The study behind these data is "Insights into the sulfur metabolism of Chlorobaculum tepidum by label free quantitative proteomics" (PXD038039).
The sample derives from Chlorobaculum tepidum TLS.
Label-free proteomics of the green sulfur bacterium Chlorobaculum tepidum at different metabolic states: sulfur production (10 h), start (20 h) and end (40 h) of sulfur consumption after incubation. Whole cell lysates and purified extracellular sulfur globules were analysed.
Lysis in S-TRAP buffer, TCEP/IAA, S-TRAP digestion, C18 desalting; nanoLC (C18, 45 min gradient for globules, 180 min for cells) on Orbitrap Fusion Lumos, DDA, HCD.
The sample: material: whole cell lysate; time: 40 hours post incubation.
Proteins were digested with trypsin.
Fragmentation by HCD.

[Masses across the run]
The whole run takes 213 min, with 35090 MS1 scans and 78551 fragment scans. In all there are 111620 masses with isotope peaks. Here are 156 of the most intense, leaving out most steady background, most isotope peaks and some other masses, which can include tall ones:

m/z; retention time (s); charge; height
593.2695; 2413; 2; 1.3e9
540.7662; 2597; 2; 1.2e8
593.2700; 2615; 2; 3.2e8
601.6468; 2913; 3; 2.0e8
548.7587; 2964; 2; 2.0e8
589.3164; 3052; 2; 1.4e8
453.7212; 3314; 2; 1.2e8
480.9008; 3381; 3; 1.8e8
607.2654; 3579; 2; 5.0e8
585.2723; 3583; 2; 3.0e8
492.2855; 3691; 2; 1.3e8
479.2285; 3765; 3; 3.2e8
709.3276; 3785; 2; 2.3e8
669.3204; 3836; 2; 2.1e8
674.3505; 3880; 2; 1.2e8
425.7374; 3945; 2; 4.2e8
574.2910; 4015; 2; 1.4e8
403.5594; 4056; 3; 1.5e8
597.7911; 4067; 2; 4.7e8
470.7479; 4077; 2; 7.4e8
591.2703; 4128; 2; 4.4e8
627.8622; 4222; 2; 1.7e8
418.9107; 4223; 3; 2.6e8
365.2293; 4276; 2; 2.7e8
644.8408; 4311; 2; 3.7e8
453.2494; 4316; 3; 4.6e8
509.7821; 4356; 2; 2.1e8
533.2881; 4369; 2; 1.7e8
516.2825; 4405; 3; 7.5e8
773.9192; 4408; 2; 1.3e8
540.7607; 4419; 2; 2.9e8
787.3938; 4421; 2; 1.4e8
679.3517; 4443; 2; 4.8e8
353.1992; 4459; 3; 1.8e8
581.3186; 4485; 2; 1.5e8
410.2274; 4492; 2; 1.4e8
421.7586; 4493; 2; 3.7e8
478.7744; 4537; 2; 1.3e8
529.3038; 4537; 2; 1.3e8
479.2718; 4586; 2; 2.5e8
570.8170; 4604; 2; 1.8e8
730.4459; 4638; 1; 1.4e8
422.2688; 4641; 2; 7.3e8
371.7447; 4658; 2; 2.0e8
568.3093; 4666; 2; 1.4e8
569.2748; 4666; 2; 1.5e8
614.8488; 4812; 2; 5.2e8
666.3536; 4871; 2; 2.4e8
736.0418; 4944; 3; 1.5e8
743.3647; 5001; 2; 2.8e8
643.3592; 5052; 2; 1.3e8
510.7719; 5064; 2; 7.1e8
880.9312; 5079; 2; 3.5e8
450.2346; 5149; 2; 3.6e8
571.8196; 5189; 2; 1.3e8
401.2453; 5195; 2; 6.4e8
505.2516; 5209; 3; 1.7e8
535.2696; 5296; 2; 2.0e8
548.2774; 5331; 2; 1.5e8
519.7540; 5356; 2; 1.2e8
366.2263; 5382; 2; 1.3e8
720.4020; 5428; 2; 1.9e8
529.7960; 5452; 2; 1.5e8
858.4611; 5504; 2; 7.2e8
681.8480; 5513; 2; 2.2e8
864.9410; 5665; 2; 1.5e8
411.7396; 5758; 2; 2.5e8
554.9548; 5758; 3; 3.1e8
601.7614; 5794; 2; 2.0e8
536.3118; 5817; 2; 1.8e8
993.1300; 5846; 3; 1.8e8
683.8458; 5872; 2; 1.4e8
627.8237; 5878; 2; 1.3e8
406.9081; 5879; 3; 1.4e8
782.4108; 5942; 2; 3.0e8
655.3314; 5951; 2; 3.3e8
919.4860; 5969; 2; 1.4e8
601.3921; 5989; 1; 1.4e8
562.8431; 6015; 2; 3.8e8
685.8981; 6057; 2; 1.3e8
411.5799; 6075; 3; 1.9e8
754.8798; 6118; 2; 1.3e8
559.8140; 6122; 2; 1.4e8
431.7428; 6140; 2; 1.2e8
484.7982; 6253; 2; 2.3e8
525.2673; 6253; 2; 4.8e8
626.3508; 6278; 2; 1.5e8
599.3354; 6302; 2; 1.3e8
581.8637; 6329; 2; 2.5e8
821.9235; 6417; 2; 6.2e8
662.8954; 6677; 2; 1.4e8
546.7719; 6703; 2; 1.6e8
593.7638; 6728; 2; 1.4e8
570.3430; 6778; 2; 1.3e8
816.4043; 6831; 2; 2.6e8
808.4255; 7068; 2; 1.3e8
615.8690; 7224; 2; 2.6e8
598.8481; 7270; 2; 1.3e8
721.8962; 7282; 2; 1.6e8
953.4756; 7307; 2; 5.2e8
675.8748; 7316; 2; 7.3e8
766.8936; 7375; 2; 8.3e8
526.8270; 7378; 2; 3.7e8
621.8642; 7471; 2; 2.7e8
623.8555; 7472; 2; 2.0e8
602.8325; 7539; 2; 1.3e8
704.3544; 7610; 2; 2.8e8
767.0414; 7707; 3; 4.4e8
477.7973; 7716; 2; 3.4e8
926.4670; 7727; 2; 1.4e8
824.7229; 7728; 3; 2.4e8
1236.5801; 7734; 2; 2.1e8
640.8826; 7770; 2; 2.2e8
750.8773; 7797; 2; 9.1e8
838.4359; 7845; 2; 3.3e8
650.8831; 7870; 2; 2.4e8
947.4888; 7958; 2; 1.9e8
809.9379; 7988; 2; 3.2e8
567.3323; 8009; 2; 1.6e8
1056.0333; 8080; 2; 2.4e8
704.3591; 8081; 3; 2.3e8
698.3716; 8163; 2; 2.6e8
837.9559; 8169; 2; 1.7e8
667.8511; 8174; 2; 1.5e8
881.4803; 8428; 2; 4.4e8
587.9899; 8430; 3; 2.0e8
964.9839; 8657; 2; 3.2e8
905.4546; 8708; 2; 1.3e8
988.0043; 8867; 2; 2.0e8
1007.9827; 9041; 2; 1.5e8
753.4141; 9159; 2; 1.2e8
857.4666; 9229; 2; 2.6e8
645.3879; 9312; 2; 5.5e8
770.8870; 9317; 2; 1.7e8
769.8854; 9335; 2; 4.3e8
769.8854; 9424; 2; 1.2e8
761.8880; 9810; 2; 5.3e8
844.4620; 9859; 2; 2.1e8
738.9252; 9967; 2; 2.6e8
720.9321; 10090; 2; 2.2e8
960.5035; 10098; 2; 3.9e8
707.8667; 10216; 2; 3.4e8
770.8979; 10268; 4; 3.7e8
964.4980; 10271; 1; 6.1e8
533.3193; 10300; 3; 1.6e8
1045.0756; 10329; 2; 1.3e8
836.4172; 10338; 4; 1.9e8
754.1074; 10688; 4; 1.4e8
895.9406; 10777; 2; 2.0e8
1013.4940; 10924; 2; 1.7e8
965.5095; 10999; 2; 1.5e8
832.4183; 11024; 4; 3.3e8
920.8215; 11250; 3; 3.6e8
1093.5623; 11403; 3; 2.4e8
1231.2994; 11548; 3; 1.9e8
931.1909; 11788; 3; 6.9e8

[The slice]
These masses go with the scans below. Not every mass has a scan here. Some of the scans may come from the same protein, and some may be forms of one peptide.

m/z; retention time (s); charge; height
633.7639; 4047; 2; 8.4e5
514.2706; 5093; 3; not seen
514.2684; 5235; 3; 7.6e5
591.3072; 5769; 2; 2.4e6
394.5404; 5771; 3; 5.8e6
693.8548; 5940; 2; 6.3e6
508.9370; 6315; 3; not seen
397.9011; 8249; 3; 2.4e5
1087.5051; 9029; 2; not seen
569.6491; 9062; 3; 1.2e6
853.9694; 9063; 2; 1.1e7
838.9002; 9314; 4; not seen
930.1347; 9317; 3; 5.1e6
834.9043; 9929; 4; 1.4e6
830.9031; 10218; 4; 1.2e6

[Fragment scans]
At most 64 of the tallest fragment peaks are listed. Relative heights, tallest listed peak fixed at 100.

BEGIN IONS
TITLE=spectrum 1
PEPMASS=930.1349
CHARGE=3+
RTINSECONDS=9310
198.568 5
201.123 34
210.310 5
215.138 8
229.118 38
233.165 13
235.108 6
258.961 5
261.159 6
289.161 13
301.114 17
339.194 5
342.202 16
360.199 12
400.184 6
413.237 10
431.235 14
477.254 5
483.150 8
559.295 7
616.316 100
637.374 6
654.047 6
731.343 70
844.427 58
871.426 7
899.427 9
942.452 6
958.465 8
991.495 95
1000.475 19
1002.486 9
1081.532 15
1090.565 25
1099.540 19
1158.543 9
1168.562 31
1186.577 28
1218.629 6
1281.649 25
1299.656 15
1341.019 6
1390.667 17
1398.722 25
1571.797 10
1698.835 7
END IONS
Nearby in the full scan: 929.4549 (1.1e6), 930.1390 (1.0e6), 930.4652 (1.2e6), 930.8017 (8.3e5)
Fragment matches: 201.12 (a2); 229.12 (b2); 233.17 (internal-FL-CO); 235.11 (internal-AY); 261.16 (internal-FL); 289.16 (y2); 301.11 (internal-GDQ); 342.20 (b3); 360.20 (y3); 400.18 (internal-VGDQ); 413.24 (b4); 431.24 (y4); 559.30 (y5); 616.32 (y6); 731.34 (y7); 844.43 (y8); 871.43 (a8); 899.43 (b8); 991.50 (y9); 1000.48 (b9); 1081.53 (b10-H2O); 1090.57 (y10); 1099.54 (b10); 1168.56 (b11-H2O); 1186.58 (b11); 1218.63 (y11); 1281.65 (b12-H2O); 1299.66 (b12); 1390.67 (y13); 1398.72 (b13); 1698.84 (b16)
Possible peptides: {"DLIAYEGHTVSLVGDQVFLDGQAANR": "secure"}
Protein: Signal peptidase I (lepB, Q8KCH1)

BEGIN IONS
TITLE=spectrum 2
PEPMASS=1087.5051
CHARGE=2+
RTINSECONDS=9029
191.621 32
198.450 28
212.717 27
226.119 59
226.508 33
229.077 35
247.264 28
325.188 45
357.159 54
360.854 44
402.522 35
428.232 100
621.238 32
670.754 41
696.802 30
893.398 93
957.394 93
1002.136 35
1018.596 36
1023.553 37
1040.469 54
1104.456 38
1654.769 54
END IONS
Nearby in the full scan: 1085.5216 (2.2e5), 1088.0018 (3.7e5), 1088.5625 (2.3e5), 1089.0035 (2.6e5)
Fragment matches: 357.16 (b4); 893.40 (y8-CH4SO); 957.39 (y8); 1040.47 (y9-CH4SO); 1104.46 (y9); 1654.77 (y14-CH4SO)
Possible peptides: {"MPAGVPEFQIFPSM[Oxidation]SDYNK": "uncertain"}
Protein: Signal peptidase I (lepB, Q8KCH1), if the peptide is right

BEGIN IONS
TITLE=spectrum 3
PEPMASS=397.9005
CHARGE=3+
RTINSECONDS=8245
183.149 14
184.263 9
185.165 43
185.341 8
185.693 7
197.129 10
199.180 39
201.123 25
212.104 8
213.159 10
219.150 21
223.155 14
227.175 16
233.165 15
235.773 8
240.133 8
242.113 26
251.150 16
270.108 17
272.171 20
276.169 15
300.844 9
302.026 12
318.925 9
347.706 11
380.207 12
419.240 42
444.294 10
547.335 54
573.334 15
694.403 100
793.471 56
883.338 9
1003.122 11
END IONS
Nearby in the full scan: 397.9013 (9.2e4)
Fragment matches: 185.17 (internal-IV-CO); 199.18 (internal-II-CO); 213.16 (internal-IV); 227.18 (internal-II); 272.17 (y2); 276.17 (internal-FK); 347.71 (y5++); 419.24 (y3); 547.34 (y4); 694.40 (y5); 793.47 (y6)
Possible peptides: {"GDIIVFKFPR": "secure"}
Protein: Signal peptidase I (lepB, Q8KCH1)

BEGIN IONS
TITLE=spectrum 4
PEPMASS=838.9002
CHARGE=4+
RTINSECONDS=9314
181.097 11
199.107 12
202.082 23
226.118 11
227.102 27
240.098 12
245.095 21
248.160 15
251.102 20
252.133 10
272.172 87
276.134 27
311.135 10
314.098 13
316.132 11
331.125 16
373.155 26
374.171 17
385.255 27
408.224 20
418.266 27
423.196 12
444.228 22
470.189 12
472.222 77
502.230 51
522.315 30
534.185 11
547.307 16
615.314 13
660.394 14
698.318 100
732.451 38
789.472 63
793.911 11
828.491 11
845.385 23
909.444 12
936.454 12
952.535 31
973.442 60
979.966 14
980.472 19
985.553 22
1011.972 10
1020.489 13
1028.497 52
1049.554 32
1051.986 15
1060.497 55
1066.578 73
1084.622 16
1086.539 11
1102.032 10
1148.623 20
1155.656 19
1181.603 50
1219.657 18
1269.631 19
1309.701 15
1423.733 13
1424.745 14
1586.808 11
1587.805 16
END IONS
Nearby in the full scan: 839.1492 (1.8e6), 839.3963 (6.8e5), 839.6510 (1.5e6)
Fragment matches: 181.10 (b2-CH4SO); 199.11 (internal-PE-CO); 226.12 (internal-PAG); 227.10 (internal-PE); 245.10 (b2); 252.13 (b3-CH4SO); 272.17 (y2); 276.13 (internal-FQ); 316.13 (b3); 373.16 (b4); 374.17 (internal-PEF); 385.26 (y3); 408.22 (b5-CH4SO); 444.23 (a5); 472.22 (b5); 502.23 (internal-PEFQ); 522.32 (y4); 534.19 (internal-PSM[Oxidation]SD); 615.31 (internal-PEFQI); 698.32 (b7); 732.45 (y6); 789.47 (y7); 793.91 (y13++); 845.39 (b8); 909.44 (b9-CH4SO); 952.54 (y8); 973.44 (b9); 979.97 (y17-CH4SO++); 980.47 (y17-CH4SO++ 13C); 1011.97 (y17++); 1028.50 (y18-CH4SO++); 1049.55 (y9-NH3); 1051.99 (y18-NH3++); 1060.50 (y18++); 1066.58 (y9); 1181.60 (y10); 1309.70 (y11); 1423.73 (y12); 1424.75 (y12 13C); 1586.81 (y13); 1587.81 (y13 13C)
Possible peptides: {"M[Oxidation]PAGVPEFQIFPSM[Oxidation]SDYNKDNYGPIHIPR": "secure"}
Protein: Signal peptidase I (lepB, Q8KCH1)

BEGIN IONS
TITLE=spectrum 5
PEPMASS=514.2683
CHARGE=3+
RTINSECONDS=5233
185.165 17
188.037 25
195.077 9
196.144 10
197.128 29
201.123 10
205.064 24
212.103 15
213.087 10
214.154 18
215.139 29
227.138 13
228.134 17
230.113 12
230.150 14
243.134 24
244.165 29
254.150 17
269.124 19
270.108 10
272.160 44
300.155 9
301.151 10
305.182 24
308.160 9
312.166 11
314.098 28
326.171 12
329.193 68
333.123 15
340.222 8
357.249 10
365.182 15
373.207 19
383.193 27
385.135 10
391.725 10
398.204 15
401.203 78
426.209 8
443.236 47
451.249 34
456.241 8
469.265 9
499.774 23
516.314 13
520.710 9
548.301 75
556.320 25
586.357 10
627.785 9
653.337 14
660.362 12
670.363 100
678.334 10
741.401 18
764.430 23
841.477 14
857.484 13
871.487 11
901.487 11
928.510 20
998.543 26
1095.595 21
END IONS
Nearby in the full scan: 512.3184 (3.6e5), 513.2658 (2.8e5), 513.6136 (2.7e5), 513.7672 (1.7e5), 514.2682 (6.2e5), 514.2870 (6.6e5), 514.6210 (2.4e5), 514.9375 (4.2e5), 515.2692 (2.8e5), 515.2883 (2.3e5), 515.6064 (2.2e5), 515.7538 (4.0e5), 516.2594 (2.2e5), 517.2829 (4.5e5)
Fragment matches: 201.12 (y4-NH3++); 205.06 (b2); 230.15 (y2-H2O); 254.15 (internal-IGT-H2O); 269.12 (b3-CH4SO); 272.16 (internal-IGT); 305.18 (y3); 333.12 (b3); 451.25 (y8++); 499.77 (y9++); 548.30 (y10++); 660.36 (y12-NH3++); 678.33 (internal-PPHAQF); 764.43 (y7); 901.49 (y8); 998.54 (y9); 1095.60 (y10)
Possible peptides: {"GM[Oxidation]QLPPHAQFIGTK": "secure"}
Protein: Signal peptidase I (lepB, Q8KCH1)
Likely interfering peptide: TKELLNTANLNPGR (3+, m/z 514.29): 329.19 (y3); 443.24 (y4); 556.32 (y5); 670.36 (y6); 741.40 (y7); 871.49 (b8)

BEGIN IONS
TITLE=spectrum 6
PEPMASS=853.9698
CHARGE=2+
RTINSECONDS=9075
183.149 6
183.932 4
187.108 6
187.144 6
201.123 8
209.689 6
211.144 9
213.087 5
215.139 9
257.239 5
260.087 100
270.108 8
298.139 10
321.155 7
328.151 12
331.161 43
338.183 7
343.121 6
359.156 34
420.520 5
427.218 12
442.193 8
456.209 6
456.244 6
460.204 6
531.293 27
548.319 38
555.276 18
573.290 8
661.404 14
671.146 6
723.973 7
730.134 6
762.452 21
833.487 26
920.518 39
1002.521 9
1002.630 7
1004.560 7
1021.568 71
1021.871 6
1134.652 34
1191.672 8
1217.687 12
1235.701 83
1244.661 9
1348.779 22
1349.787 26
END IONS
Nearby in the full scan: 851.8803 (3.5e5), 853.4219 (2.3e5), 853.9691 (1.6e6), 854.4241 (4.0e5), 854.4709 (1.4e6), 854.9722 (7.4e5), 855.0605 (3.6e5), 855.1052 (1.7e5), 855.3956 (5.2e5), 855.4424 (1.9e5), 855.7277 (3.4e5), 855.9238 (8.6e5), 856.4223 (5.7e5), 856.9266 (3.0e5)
Fragment matches: 183.15 (internal-LP-CO); 187.14 (internal-IT-CO); 211.14 (internal-LP); 215.14 (internal-IT); 260.09 (b3); 321.16 (y2-NH3); 331.16 (a4); 338.18 (y2); 359.16 (b4); 531.29 (y4-NH3); 548.32 (y4); 555.28 (b6-H2O); 573.29 (b6); 661.40 (y5); 762.45 (y6); 833.49 (y7); 920.52 (y8); 1021.57 (y9); 1134.65 (y10); 1217.69 (y11-H2O); 1235.70 (y11); 1348.78 (y12); 1349.79 (y12 13C)
Possible peptides: {"SGDVITLTSATLPLYR": "secure"}
Protein: Signal peptidase I (lepB, Q8KCH1)

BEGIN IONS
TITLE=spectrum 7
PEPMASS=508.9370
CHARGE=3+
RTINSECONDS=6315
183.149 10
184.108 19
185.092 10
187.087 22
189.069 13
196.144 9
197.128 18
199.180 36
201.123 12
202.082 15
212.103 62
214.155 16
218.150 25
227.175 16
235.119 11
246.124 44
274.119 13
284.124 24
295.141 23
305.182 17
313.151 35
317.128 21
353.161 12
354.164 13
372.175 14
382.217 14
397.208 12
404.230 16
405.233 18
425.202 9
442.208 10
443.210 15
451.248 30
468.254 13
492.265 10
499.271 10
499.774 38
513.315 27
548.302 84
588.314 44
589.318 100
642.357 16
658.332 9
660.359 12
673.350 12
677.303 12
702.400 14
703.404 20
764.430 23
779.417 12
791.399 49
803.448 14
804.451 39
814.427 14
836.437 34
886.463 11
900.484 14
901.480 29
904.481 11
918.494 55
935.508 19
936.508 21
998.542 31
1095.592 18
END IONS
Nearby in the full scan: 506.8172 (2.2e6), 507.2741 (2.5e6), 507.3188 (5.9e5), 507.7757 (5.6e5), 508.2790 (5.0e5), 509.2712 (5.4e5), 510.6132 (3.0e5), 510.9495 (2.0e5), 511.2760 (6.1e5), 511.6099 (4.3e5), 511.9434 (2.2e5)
Against scan 5, this peptide measures about 15.99 Da lighter. Shared peaks include that scan's y3, y7, y8++, y9, y9++, y10 and y10++. Shifted by that mass: that scan's b2 to 189.07, b3 to 317.13.
Fragment matches: 189.07 (b2); 201.12 (y4-NH3++); 305.18 (y3); 317.13 (b3); 451.25 (y8++); 499.77 (y9++); 548.30 (y10++); 660.36 (y12-NH3++); 764.43 (y7); 998.54 (y9); 1095.59 (y10)
Possible peptides: {"GMQLPPHAQFIGTK": "secure"}
Protein: Signal peptidase I (lepB, Q8KCH1)
Likely interfering peptide: SWNSIVGHEPQLR (3+, m/z 508.26): 274.12 (b2); 513.32 (y4); 642.36 (y5); 779.42 (y6); 836.44 (y7); 935.51 (y8)

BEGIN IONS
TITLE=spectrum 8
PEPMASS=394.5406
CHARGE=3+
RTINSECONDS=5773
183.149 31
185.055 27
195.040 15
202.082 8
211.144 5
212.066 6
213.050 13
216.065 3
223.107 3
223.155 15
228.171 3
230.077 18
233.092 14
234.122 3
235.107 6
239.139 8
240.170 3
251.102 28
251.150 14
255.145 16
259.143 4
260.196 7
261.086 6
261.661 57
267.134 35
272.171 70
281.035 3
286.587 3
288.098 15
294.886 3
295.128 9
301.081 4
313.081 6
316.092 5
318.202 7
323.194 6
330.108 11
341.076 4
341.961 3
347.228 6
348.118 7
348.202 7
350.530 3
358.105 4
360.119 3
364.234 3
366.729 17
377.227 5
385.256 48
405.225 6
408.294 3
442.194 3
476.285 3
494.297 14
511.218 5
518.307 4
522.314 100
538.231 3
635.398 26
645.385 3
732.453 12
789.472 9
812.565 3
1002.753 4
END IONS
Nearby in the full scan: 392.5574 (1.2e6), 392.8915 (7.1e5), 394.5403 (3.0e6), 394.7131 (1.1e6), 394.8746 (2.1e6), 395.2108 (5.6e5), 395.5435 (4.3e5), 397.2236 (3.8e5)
Relative to scan 4, the neutral mass is about 2170.97 Da lighter. The peaks in common include that scan's y2, y3, y4, y6 and y7.
Fragment matches: 183.15 (internal-PI-CO); 202.08 (a2); 211.14 (internal-PI); 212.07 (b2-H2O); 213.05 (b2-NH3); 223.16 (internal-IH-CO); 230.08 (b2); 251.15 (internal-IH); 255.15 (y2-NH3); 261.66 (y4++); 272.17 (y2); 318.20 (y5++); 348.20 (internal-PIH); 364.23 (internal-IHI); 366.73 (y6++); 385.26 (y3); 405.23 (internal-GPIH); 522.31 (y4); 635.40 (y5); 732.45 (y6); 789.47 (y7)
Possible peptides: {"DNYGPIHIPR": "secure"}
Protein: Signal peptidase I (lepB, Q8KCH1)

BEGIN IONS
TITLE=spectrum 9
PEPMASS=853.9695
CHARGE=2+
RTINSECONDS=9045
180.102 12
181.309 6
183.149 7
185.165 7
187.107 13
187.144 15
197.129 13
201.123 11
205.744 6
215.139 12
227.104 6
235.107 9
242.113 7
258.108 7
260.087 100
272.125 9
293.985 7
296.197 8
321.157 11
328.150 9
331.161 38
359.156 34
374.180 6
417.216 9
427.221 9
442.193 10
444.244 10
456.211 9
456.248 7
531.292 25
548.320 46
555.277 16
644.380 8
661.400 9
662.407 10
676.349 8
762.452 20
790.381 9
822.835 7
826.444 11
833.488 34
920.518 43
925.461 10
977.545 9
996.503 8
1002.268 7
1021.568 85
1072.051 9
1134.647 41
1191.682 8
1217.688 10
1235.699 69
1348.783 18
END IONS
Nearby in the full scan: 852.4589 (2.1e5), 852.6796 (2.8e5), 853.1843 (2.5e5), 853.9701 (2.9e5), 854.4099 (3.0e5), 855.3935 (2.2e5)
Same precursor as scan 6. Recurring here: scan 6's y5, y6, y7, y8, y9, y10, y11 and y12.
Fragment matches: 187.14 (internal-IT-CO); 197.13 (internal-IT-H2O); 215.14 (internal-IT); 260.09 (b3); 272.13 (internal-GDV); 321.16 (y2-NH3); 331.16 (a4); 359.16 (b4); 531.29 (y4-NH3); 548.32 (y4); 555.28 (b6-H2O); 644.38 (y5-NH3); 661.40 (y5); 762.45 (y6); 833.49 (y7); 920.52 (y8); 1021.57 (y9); 1134.65 (y10); 1217.69 (y11-H2O); 1235.70 (y11); 1348.78 (y12)
Possible peptides: {"SGDVITLTSATLPLYR": "secure"}
Protein: Signal peptidase I (lepB, Q8KCH1)

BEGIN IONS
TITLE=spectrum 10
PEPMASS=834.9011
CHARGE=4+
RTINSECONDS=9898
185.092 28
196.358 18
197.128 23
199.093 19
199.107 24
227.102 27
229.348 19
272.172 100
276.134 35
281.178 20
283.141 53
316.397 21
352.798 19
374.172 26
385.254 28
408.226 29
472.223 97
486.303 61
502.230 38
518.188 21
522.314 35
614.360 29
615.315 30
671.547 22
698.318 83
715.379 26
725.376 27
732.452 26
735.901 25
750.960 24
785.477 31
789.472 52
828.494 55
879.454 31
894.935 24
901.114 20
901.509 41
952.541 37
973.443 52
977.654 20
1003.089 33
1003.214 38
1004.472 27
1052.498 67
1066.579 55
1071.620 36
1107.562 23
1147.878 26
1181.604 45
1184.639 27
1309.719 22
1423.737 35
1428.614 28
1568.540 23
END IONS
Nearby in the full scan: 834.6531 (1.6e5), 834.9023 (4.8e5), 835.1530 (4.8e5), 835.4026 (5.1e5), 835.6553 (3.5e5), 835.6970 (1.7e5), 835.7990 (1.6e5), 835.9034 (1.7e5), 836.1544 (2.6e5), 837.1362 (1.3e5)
Relative to scan 4, the neutral mass is about 16.00 Da lighter. Recurring here: that scan's y3, y4, y6, y7, y8, y9, y10 and y12. Moved by the same mass, divided by the ion's charge: scan 4's y18++ to 1052.50.
Fragment matches: 185.09 (internal-PS); 197.13 (internal-VP); 199.11 (internal-PE-CO); 227.10 (internal-PE); 272.17 (y2); 276.13 (internal-FQ); 374.17 (internal-PEF); 385.25 (y3); 408.23 (b5-CH4SO); 472.22 (b5); 502.23 (internal-PEFQ); 518.19 (internal-PSMSD); 522.31 (y4); 615.32 (internal-PEFQI); 698.32 (b7); 732.45 (y6); 789.47 (y7); 894.94 (y15++); 952.54 (y8); 973.44 (b9); 1052.50 (y18++); 1066.58 (y9); 1181.60 (y10); 1423.74 (y12)
Possible peptides: {"M[Oxidation]PAGVPEFQIFPSMSDYNKDNYGPIHIPR": "secure"}
Protein: Signal peptidase I (lepB, Q8KCH1)
Likely interfering peptide: LNNHFVWAQYKIPVYSSAM[Oxidation]GSVTLQPTLR (4+, m/z 834.94): 486.30 (y4); 614.36 (y5); 725.38 (b6); 828.49 (y7); 1071.62 (y10)

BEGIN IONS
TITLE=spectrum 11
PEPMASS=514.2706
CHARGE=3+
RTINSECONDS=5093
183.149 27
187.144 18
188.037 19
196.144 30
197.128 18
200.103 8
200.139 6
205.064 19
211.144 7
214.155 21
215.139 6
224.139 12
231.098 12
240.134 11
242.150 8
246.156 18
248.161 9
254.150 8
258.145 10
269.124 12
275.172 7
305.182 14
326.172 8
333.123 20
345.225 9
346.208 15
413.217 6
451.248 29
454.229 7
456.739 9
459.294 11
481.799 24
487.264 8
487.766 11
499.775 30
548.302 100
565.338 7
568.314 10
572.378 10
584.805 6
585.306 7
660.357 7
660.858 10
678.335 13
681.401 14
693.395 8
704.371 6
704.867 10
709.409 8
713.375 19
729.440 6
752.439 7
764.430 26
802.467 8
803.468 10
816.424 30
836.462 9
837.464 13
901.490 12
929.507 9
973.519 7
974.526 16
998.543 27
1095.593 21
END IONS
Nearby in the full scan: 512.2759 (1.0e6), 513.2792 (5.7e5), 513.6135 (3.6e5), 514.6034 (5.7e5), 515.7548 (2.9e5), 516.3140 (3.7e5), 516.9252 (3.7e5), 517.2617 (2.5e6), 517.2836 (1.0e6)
The same precursor as scan 5, but 2 min earlier. The peaks in common include scan 5's y3, y7, y8, y8++, y9, y9++, y10 and y10++.
Fragment matches: 205.06 (b2); 248.16 (y2); 269.12 (b3-CH4SO); 305.18 (y3); 333.12 (b3); 451.25 (y8++); 499.78 (y9++); 548.30 (y10++); 565.34 (y5); 660.36 (y12-NH3++); 660.86 (y12-NH3++ 13C); 678.34 (internal-PPHAQF); 693.40 (y6); 713.38 (b7-CH4SO); 764.43 (y7); 901.49 (y8); 998.54 (y9); 1095.59 (y10)
Possible peptides: {"GM[Oxidation]QLPPHAQFIGTK": "secure"}
Protein: Signal peptidase I (lepB, Q8KCH1)
Likely interfering peptide: LGSIGHHQSYIVAR (3+, m/z 513.28): 246.16 (y2); 258.15 (b3); 345.23 (y3); 836.46 (y7); 973.52 (y8)

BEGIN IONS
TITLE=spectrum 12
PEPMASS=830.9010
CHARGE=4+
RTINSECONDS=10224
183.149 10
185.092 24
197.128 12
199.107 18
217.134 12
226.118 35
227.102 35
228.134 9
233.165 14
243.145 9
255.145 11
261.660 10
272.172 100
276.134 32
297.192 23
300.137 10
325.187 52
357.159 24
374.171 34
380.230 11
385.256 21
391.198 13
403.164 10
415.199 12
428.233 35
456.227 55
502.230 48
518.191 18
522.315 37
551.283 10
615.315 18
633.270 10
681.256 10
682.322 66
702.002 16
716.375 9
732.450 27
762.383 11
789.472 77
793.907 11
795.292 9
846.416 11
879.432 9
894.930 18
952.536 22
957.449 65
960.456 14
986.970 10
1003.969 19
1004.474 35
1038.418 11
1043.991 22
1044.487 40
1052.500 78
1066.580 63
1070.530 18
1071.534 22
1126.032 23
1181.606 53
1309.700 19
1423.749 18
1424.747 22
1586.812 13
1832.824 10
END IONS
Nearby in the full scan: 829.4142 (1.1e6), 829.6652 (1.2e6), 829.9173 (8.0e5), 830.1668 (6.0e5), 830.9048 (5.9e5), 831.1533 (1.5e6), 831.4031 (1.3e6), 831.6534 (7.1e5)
Against scan 10, this peptide measures about 16.00 Da lighter. Shared peaks include that scan's y6, y7, y8, y9, y10, y12, y15++ and y18++. Shifted by that mass: that scan's b5 to 456.23, b7 to 682.32, b9 to 957.45.
Fragment matches: 185.09 (internal-PS); 197.13 (internal-VP); 199.11 (internal-PE-CO); 226.12 (internal-PAG); 227.10 (internal-PE); 228.13 (internal-AGV); 243.15 (internal-NK); 255.15 (y2-NH3); 261.66 (y4++); 272.17 (y2); 276.13 (internal-FQ); 300.14 (b3); 325.19 (internal-PAGV); 357.16 (b4); 374.17 (internal-PEF); 385.26 (y3); 403.16 (internal-PSMS); 428.23 (a5); 456.23 (b5); 502.23 (internal-PEFQ); 518.19 (internal-PSMSD); 522.32 (y4); 551.28 (internal-PAGVPE); 615.32 (internal-PEFQI); 681.26 (internal-PSMSDY); 682.32 (b7); 702.00 (y18+++); 732.45 (y6); 762.38 (internal-PEFQIF); 789.47 (y7); 793.91 (y13++); 894.93 (y15++); 952.54 (y8); 957.45 (b9); 960.46 (y16++); 1003.97 (y17++); 1004.47 (y17++ 13C); 1043.99 (y18-NH3++); 1044.49 (y18-NH3++ 13C); 1052.50 (y18++); 1066.58 (y9); 1070.53 (b10); 1071.53 (b10 13C); 1126.03 (y19++); 1181.61 (y10); 1309.70 (y11); 1423.75 (y12); 1424.75 (y12 13C); 1586.81 (y13)
Possible peptides: {"MPAGVPEFQIFPSMSDYNKDNYGPIHIPR": "secure"}
Protein: Signal peptidase I (lepB, Q8KCH1)

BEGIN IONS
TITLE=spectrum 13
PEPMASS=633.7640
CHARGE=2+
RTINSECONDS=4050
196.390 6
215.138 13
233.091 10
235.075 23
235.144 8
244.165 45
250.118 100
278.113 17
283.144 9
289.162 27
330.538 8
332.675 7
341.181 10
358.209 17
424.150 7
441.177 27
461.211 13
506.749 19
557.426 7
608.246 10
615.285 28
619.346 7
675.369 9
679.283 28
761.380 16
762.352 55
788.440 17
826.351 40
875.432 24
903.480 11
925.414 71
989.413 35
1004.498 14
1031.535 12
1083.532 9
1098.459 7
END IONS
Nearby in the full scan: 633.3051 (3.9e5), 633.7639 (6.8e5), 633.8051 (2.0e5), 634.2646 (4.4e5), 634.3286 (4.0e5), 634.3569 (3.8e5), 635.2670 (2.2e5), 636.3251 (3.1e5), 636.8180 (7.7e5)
Fragment matches: 250.12 (a2); 278.11 (b2); 289.16 (y2); 424.15 (b3-NH3); 441.18 (b3); 461.21 (y4); 608.25 (y5); 615.29 (y6-CH4SO); 679.28 (y6); 762.35 (y7-CH4SO); 826.35 (y7); 925.41 (y8-CH4SO); 989.41 (y8)
Possible peptides: {"NYYFAM[Oxidation]GDNR": "secure"}
Protein: Signal peptidase I (lepB, Q8KCH1)

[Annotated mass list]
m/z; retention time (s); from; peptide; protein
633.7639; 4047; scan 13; NYYFAM[Oxidation]GDNR; lepB
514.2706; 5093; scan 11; GM[Oxidation]QLPPHAQFIGTK; lepB
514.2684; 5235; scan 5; GM[Oxidation]QLPPHAQFIGTK; lepB
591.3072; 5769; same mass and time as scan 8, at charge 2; DNYGPIHIPR; lepB
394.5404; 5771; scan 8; DNYGPIHIPR; lepB
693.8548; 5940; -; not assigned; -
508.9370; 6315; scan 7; GMQLPPHAQFIGTK; lepB
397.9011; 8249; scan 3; GDIIVFKFPR; lepB
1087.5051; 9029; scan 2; MPAGVPEFQIFPSM[Oxidation]SDYNK (uncertain); lepB, if the peptide is right
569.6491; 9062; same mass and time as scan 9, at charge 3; SGDVITLTSATLPLYR; lepB
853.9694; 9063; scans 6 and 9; SGDVITLTSATLPLYR; lepB
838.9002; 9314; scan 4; M[Oxidation]PAGVPEFQIFPSM[Oxidation]SDYNKDNYGPIHIPR; lepB
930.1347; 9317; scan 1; DLIAYEGHTVSLVGDQVFLDGQAANR; lepB
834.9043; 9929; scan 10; M[Oxidation]PAGVPEFQIFPSMSDYNKDNYGPIHIPR; lepB
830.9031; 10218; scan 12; MPAGVPEFQIFPSMSDYNKDNYGPIHIPR; lepB

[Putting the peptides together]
- Scans 1, 3, 4, 5, 6, 7, 8, 9, 10, 11, 12 and 13: 7 peptides of Signal peptidase I (lepB, Q8KCH1). These scans cover residues 86-95, 126-210 and 216-225 of its 280 residues. Scan 2 may belong here too.